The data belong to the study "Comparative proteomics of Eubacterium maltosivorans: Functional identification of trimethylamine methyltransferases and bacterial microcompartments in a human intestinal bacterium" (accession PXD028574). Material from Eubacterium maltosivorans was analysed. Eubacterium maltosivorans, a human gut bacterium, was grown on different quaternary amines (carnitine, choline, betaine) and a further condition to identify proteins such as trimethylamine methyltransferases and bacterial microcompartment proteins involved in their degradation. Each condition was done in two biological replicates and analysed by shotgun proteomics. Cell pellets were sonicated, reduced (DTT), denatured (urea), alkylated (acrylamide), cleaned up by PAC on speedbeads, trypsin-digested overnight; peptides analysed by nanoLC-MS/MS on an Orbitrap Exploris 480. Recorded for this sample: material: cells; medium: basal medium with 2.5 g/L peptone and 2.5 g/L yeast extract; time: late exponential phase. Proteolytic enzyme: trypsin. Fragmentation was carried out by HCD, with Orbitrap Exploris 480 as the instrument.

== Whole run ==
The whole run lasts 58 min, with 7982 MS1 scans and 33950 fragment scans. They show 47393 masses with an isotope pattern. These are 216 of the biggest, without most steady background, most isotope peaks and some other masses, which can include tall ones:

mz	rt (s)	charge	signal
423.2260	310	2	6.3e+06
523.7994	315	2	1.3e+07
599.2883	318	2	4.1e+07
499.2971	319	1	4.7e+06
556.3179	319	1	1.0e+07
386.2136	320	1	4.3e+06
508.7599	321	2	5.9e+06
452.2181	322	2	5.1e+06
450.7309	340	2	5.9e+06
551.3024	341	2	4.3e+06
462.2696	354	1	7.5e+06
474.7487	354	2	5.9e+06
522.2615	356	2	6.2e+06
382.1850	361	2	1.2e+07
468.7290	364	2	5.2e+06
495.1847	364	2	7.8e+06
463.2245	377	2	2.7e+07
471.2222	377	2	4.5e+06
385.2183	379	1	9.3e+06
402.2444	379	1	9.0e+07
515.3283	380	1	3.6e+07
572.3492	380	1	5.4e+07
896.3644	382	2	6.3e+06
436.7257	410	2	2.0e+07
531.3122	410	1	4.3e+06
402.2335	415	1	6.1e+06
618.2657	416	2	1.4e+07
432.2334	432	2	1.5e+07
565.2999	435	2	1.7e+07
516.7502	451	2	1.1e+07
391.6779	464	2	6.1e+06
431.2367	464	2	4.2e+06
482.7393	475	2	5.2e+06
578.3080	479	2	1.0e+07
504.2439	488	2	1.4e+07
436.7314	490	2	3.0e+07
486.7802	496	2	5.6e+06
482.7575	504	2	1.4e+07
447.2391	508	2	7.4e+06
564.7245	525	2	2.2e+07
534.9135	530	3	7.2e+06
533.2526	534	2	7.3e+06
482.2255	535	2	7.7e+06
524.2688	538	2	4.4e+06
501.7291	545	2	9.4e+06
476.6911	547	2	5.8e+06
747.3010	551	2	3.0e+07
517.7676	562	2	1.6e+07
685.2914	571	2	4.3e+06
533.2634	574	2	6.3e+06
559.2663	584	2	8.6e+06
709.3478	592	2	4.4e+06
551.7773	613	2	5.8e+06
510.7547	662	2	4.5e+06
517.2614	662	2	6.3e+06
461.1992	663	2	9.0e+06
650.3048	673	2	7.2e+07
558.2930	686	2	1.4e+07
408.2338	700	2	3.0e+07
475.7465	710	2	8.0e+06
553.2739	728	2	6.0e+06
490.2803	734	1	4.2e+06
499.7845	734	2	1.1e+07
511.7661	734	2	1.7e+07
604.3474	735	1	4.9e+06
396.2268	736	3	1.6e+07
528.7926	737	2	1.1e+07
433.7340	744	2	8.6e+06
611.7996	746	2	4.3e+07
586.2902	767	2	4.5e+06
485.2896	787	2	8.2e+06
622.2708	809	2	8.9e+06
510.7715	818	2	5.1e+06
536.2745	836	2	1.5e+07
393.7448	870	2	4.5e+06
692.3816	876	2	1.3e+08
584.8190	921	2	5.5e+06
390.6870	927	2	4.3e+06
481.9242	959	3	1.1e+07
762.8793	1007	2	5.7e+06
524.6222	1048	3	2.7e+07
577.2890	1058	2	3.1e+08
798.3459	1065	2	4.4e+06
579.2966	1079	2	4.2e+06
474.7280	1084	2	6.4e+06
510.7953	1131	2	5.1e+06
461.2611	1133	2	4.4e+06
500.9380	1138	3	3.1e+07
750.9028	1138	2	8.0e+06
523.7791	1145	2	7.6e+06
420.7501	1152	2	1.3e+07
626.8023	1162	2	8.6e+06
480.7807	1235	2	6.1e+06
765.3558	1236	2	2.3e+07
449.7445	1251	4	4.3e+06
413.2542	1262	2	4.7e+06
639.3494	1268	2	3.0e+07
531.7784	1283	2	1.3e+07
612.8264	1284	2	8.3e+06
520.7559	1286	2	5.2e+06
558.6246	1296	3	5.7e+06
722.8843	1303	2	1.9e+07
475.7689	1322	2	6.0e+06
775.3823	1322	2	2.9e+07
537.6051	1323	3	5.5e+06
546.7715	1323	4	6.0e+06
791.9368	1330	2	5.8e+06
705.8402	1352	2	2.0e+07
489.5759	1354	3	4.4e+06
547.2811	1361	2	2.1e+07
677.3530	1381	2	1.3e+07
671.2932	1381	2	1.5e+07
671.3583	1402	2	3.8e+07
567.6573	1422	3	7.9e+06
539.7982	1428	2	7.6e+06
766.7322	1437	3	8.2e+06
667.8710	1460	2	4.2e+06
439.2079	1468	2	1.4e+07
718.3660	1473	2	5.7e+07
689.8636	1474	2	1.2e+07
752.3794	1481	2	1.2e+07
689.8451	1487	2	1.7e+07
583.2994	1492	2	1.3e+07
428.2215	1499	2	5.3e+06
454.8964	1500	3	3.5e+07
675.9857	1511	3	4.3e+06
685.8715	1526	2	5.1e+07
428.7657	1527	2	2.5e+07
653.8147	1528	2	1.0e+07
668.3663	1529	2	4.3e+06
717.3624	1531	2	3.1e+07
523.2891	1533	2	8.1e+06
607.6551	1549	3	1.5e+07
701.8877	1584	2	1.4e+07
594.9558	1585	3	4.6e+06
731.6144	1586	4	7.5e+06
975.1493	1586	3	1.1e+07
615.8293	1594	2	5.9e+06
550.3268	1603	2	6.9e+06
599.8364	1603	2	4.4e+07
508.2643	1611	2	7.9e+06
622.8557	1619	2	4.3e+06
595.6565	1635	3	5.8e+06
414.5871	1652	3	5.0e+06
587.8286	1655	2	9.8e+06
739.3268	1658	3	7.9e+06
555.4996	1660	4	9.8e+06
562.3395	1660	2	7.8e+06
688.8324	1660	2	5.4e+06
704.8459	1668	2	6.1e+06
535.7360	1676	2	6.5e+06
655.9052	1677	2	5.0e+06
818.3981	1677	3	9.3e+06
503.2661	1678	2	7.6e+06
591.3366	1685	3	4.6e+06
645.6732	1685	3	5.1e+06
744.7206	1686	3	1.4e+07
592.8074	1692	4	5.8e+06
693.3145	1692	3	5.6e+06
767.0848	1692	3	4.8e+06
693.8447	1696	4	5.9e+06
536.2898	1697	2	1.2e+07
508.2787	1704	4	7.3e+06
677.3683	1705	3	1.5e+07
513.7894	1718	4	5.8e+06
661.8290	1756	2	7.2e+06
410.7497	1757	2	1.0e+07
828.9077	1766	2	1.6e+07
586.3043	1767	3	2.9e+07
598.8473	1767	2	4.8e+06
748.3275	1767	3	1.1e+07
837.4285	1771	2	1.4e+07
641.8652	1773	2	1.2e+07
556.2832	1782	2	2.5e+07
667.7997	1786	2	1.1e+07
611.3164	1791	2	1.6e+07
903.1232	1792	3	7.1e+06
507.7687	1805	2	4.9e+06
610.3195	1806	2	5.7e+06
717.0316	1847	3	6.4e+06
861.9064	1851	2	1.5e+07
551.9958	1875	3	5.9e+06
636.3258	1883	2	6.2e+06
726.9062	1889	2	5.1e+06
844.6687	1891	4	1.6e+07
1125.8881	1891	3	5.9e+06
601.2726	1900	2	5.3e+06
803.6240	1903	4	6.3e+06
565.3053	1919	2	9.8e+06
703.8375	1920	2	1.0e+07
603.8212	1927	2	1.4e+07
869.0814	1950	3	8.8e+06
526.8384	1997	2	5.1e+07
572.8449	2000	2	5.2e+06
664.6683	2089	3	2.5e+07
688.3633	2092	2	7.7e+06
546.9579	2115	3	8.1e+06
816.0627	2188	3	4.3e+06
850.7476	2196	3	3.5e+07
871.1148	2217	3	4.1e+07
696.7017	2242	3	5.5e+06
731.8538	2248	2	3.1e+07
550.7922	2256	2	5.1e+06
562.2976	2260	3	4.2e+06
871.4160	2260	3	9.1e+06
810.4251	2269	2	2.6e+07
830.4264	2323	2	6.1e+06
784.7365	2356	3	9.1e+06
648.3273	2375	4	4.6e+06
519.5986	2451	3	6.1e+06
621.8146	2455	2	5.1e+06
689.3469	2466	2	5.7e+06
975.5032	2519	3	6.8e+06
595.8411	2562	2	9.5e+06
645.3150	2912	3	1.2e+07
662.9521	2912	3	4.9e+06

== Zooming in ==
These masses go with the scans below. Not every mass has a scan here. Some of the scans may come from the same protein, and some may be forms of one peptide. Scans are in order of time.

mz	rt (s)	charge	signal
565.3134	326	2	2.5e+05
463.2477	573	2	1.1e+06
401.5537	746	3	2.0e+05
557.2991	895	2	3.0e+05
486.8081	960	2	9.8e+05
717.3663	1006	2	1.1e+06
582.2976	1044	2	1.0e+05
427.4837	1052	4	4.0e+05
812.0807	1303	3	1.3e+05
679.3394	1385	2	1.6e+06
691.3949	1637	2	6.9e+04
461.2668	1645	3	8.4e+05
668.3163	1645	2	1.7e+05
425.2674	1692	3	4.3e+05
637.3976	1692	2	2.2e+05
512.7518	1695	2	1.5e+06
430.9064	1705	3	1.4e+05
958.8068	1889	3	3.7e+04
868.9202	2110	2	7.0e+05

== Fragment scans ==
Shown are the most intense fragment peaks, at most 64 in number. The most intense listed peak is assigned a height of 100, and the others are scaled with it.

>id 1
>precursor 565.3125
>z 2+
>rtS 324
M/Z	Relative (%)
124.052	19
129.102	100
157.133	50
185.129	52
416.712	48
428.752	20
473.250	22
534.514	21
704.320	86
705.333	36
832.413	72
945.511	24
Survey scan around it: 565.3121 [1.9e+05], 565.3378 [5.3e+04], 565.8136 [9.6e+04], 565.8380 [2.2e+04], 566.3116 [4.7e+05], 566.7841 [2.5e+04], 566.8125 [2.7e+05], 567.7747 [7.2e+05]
Sequence: ALIKNEGDAAK (confidence 90%)
Protein: Uncharacterized protein (CPZ25_000625, A0A4P9C3F6)
Peak identities:
704.320,y7
832.413,y8
416.712,y8^2+
945.511,y9
473.250,y9^2+
185.129,b2
129.102,y1-18
157.133,a2

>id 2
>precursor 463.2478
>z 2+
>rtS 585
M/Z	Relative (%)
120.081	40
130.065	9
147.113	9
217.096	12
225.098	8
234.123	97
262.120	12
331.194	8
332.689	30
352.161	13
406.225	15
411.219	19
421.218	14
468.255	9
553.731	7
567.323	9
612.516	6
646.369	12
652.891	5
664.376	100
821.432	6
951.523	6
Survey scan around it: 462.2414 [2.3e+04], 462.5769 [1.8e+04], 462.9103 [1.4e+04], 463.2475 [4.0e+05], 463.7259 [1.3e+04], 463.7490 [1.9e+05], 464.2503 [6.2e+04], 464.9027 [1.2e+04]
Sequence: NFPVHSPK (confidence 99%)
Protein: Large ribosomal subunit protein bL19 (rplS, A0A4P9CCZ9)
Peak identities:
147.113,y1
331.194,y3
468.255,y4
567.323,y5
664.376,y6
332.689,y6^2+
406.225,y7^2+
262.120,b2
646.369,y6-18
234.123,a2
225.098,int HS
421.218,int PVHS
120.081,imm F

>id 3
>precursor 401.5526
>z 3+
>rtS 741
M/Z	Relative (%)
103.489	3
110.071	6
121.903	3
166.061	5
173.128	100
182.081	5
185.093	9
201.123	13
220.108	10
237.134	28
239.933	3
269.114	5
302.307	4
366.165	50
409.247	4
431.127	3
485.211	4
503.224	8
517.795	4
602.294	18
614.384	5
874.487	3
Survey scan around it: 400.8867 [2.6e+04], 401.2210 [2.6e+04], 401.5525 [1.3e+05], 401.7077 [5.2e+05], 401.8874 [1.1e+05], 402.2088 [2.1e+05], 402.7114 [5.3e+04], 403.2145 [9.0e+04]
Sequence: none found

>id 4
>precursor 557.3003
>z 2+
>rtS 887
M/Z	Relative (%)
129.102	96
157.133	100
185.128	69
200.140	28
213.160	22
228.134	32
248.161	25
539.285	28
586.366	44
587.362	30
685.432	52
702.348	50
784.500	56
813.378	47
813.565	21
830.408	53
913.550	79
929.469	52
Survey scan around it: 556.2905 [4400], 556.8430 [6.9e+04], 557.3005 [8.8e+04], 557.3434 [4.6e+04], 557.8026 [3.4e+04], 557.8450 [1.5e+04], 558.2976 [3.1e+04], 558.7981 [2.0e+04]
Sequence: AIVQYYQTK (confidence 99%)
Protein: alanine transaminase (CPZ25_008650, A0A4V1GLY4)
Peak identities:
248.161,y2
539.285,y4
702.348,y5
830.408,y6
929.469,y7
185.128,b2
129.102,y1-18
813.378,y6-17
157.133,a2
200.140,int VQ-28
213.160,int IV
228.134,int VQ

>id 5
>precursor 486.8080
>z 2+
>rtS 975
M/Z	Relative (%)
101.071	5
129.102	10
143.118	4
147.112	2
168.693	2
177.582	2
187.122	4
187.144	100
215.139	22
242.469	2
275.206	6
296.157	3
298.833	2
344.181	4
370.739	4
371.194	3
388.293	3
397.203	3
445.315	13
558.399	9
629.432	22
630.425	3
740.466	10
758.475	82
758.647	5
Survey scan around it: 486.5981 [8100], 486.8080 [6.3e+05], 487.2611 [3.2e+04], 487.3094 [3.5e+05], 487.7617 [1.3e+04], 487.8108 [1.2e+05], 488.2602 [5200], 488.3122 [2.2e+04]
Sequence: TIEALGLKK (confidence 99%)
Protein: Large ribosomal subunit protein uL30 (rpmD, A0A4P9CA77)
Peak identities:
147.112,y1
275.206,y2
388.293,y3
445.315,y4
558.399,y5
629.432,y6
758.475,y7
215.139,b2
344.181,b3
129.102,y1-18
740.466,y7-18
370.739,y7-18^2+
397.203,b4-18
187.144,a2
371.194,int EALG

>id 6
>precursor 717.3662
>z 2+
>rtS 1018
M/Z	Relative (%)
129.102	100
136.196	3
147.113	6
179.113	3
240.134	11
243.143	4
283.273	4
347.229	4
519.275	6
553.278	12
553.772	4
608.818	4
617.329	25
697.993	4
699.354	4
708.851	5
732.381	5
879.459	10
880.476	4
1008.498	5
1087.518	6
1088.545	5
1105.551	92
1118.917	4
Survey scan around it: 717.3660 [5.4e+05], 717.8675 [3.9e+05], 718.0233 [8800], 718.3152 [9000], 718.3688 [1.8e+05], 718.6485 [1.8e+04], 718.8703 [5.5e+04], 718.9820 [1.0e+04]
Sequence: AEKPEFNVGDTVK (confidence 99%)
Protein: Large ribosomal subunit protein bL19 (rplS, A0A4P9CCZ9)
Peak identities:
147.113,y1
347.229,y3
519.275,y5
732.381,y7
879.459,y8
1008.498,y9
1105.551,y10
553.278,y10^2+
617.329,y11^2+
1087.518,b10
129.102,y1-18
608.818,y11-17^2+
708.851,parent-17^2+

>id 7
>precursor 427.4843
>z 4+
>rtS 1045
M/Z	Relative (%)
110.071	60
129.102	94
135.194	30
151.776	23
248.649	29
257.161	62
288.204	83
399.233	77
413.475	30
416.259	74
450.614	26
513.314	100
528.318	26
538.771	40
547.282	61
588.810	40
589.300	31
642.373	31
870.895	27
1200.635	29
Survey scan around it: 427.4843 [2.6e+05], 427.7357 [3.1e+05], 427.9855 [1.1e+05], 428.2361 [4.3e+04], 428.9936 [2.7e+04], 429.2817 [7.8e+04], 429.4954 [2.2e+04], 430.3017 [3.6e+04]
Sequence: KIGQTVVHDDTPQIR (confidence 90%)
Protein: Large ribosomal subunit protein uL30 (rpmD, A0A4P9CA77)
Peak identities:
288.204,y2
416.259,y3
513.314,y4
257.161,y4^2+
528.318,b5
547.282,b10^2+
399.233,y3-17
248.649,y4-17^2+
538.771,b10-17^2+
588.810,b11-18^2+
589.300,b11-17^2+
110.071,imm H

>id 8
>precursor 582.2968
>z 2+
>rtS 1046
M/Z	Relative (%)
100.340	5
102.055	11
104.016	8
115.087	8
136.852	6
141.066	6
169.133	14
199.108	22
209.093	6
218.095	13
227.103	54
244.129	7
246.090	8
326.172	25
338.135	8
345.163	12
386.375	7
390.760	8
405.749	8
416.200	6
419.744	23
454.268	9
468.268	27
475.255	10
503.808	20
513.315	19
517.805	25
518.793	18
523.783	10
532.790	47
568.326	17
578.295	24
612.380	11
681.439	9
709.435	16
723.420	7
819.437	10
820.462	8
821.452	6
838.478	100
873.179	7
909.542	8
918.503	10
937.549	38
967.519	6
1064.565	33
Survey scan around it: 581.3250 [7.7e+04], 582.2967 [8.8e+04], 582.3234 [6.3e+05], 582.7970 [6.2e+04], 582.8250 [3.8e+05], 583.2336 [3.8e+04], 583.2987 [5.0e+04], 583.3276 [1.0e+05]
Sequence: C(+71.04)AVAGIPYGGGK (confidence 40%) / something unlisted (confidence 60%)
Protein: Glutamate dehydrogenase (CPZ25_017985, A0A4P9CEG8), if the peptide is right
Peak identities:
578.295,y6
819.437,y9
918.503,y10
246.090,b2
345.163,b3
416.200,b4
244.129,y3-17
218.095,a2

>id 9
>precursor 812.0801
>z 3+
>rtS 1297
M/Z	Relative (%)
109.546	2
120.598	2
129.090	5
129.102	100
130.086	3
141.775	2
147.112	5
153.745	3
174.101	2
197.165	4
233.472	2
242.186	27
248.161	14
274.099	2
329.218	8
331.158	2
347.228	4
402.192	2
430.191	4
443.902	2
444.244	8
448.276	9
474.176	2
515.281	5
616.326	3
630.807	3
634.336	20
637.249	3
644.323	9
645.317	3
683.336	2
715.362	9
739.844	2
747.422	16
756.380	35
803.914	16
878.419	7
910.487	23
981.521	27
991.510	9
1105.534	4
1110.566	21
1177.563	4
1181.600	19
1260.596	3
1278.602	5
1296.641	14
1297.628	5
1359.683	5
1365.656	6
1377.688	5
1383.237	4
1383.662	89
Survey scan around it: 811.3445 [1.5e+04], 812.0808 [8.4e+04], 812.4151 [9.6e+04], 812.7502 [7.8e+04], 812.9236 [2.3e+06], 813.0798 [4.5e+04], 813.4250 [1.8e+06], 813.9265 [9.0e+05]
Against scan 6, the neutral mass is about 1000.50 Da heavier. Recurring here: that scan's y1, y3 and y10.
Sequence: KIEQENMKAEKPEFNVGDTVK (confidence 60%) / something unlisted (confidence 40%)
Protein: Large ribosomal subunit protein bL19 (rplS, A0A4P9CCZ9), if the peptide is right
Peak identities:
147.112,y1
347.228,y3
1105.534,y10
242.186,b2
129.102,y1-18
130.086,y1-17
329.218,y3-18
444.244,y4-18
715.362,y7-17
Further peaks fit a co-eluting peptide: LKSDAEAYLGETVTK/2 at m/z 812.92, with y2 248.161, y4 448.276, b5 515.281, y6 634.336, b6 644.323, y7 747.422, y8 910.487, y9 981.521, b9 991.510, y10 1110.566, y11 1181.600, b13 1377.688, y13 1383.662

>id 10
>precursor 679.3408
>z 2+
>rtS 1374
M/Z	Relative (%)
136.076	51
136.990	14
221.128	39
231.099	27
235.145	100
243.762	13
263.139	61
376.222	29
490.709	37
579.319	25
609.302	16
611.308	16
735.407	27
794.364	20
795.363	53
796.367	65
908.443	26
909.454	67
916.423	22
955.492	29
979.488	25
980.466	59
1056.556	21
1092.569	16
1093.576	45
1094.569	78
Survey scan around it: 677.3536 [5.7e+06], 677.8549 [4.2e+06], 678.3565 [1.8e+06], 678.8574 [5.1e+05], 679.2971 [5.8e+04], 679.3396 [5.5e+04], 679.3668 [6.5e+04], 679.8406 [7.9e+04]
Sequence: TEATGYGVGFTVR (confidence 90%)
Protein: Glutamate dehydrogenase (CPZ25_017985, A0A4P9CEG8)
Peak identities:
579.319,y5
735.407,y7
955.492,y9
1056.556,y10
231.099,b2
136.076,imm Y

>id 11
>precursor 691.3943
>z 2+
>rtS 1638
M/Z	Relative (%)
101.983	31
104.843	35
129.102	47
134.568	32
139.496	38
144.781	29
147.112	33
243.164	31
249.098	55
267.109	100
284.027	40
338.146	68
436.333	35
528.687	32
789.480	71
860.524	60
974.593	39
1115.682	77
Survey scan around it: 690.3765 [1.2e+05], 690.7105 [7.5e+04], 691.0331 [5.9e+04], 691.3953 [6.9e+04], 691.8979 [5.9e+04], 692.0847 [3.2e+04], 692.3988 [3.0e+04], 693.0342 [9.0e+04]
Sequence: EHAALAPVYLGIK (confidence 90%)
Protein: Aconitate hydratase (CPZ25_009785, A0A4P9C822)
Peak identities:
147.112,y1
789.480,y7
860.524,y8
1115.682,y11
267.109,b2
338.146,b3
129.102,y1-18
249.098,b2-18

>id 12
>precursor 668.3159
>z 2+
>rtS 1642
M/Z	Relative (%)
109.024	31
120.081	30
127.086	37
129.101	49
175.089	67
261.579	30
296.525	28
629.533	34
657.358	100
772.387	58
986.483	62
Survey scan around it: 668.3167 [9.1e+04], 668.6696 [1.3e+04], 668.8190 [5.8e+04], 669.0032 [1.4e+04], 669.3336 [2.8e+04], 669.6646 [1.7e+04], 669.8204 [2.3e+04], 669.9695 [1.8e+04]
Sequence: AMFDVDPDQIGK (confidence 90%)
Protein: Redox-sensing transcriptional repressor Rex (rex, A0A4P9CBU5)
Peak identities:
657.358,y6
772.387,y7
986.483,y9
129.101,y1-18
175.089,a2
120.081,imm F

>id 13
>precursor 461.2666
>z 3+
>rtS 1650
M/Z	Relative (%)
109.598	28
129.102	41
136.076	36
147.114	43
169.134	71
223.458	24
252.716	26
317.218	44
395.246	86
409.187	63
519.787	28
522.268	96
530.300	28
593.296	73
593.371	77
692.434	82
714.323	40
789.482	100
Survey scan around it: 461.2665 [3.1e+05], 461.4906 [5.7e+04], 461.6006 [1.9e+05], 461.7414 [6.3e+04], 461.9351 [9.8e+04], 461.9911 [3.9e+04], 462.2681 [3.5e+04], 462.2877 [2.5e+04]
Sequence: EHAALAPVYLGIK (confidence 99%)
Protein: Aconitate hydratase (CPZ25_009785, A0A4P9C822)
Peak identities:
147.114,y1
317.218,y3
593.371,y5
692.434,y6
789.482,y7
395.246,y7^2+
409.187,b4
522.268,b5
593.296,b6
129.102,y1-18
530.300,int PVYLG
136.076,imm Y

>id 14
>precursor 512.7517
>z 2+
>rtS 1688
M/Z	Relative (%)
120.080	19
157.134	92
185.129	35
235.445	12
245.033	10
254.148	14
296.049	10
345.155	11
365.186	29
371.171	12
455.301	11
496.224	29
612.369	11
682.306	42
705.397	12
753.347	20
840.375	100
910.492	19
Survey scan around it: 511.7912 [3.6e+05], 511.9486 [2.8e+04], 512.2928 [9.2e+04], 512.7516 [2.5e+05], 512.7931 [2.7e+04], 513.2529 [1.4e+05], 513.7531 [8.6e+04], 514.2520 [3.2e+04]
Sequence: ALSAWMSMK (confidence 99%)
Protein: Glutamate dehydrogenase (CPZ25_017985, A0A4P9CEG8)
Peak identities:
365.186,y3
496.224,y4
682.306,y5
753.347,y6
840.375,y7
185.129,b2
254.148,b3-18
157.134,a2
345.155,int SAW

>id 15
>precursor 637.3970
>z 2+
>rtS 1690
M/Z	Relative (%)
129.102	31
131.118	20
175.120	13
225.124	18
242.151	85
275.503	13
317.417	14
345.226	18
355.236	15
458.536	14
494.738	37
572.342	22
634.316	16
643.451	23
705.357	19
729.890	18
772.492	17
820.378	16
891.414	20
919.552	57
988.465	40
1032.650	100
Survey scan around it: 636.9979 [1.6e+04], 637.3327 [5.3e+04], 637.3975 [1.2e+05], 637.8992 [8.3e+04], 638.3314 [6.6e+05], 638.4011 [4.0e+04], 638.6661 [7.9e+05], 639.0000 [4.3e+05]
Sequence: IQIFEGVVLKK (confidence 90%)
Protein: Large ribosomal subunit protein bL19 (rplS, A0A4P9CCZ9)
Peak identities:
643.451,y6
772.492,y7
919.552,y8
1032.650,y9
242.151,b2
355.236,b3
129.102,y1-18
572.342,y10-17^2+
225.124,b2-17
Further peaks fit a co-eluting peptide: AVPNMTVLVPADATETQR/3 at m/z 638.33, with y1 175.120, y5 634.316, y6 705.357, y7 820.378, y8 891.414, y9 988.465

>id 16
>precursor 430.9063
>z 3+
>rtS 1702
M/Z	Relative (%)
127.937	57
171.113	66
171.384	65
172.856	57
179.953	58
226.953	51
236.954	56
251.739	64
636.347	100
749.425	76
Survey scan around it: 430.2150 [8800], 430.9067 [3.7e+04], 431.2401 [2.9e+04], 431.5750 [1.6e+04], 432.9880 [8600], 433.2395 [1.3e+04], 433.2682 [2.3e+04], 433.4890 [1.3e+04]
Sequence: AVEEIIEKFGR (confidence 90%)
Protein: 3-oxoacyl-ACP reductase (CPZ25_012155, A0A4P9C8Y0)
Peak identities:
636.347,y5
749.425,y6
171.113,b2

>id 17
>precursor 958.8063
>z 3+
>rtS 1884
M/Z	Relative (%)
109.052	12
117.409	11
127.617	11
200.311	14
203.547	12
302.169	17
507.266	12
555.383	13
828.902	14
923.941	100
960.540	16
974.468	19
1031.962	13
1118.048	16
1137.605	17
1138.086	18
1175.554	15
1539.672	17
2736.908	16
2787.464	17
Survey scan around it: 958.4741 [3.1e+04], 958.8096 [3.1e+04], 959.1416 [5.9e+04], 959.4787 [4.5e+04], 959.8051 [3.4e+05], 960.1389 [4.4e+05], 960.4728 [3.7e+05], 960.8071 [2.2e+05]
Sequence: no reliable match

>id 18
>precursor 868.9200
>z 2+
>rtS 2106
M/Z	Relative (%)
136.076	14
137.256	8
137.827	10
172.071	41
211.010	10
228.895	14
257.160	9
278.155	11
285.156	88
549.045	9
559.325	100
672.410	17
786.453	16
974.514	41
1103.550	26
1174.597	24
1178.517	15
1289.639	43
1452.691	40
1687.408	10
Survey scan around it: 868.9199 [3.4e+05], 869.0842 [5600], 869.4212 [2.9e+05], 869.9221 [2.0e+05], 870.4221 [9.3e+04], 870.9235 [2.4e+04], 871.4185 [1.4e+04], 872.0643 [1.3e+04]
Sequence: NGLYDAEGMNIPALMK (confidence 99%)
Protein: Glutamate dehydrogenase (CPZ25_017985, A0A4P9CEG8)
Peak identities:
278.155,y2
559.325,y5
672.410,y6
786.453,y7
974.514,y9
1103.550,y10
1174.597,y11
1289.639,y12
1452.691,y13
172.071,b2
285.156,b3
1178.517,b11
257.160,a3
136.076,imm Y

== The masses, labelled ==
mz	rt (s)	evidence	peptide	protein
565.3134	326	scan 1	ALIKNEGDAAK	Uncharacterized protein (A0A4P9C3F6)
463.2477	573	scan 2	NFPVHSPK	rplS
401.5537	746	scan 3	unknown	-
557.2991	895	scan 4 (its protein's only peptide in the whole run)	AIVQYYQTK	alanine transaminase (A0A4V1GLY4) (rests on one peptide)
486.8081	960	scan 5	TIEALGLKK	rpmD
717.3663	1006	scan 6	AEKPEFNVGDTVK	rplS
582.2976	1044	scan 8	C(+71.04)AVAGIPYGGGK (only a guess)	Glutamate dehydrogenase (A0A4P9CEG8), if the peptide is right
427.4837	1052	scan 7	KIGQTVVHDDTPQIR	rpmD
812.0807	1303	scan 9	KIEQENMKAEKPEFNVGDTVK (uncertain)	rplS, if the peptide is right
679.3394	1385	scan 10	TEATGYGVGFTVR	Glutamate dehydrogenase (A0A4P9CEG8)
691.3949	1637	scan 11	EHAALAPVYLGIK	Aconitate hydratase (A0A4P9C822)
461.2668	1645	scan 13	EHAALAPVYLGIK	Aconitate hydratase (A0A4P9C822)
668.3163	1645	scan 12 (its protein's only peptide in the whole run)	AMFDVDPDQIGK	rex (rests on one peptide)
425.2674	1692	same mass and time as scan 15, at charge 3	IQIFEGVVLKK	rplS
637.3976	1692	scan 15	IQIFEGVVLKK	rplS
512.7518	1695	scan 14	ALSAWMSMK	Glutamate dehydrogenase (A0A4P9CEG8)
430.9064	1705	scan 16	AVEEIIEKFGR	3-oxoacyl-ACP reductase (A0A4P9C8Y0)
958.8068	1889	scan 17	unknown	-
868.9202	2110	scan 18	NGLYDAEGMNIPALMK	Glutamate dehydrogenase (A0A4P9CEG8)

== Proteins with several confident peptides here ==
- Scans 2, 6 and 15: 3 peptides of Large ribosomal subunit protein bL19 (rplS, A0A4P9CCZ9). These scans cover residues 14-26, 39-49 and 72-79 of its 113 residues. Scan 9 may belong here too.
- Scans 5 and 7: 2 peptides of Large ribosomal subunit protein uL30 (rpmD, A0A4P9CA77). These scans cover residues 23-45 of its 60 residues.
- Scans 10, 14 and 18: 3 peptides of Glutamate dehydrogenase (CPZ25_017985, A0A4P9CEG8). These scans cover residues 85-93, 186-198 and 244-259 of its 416 residues. Scan 8 may belong here too.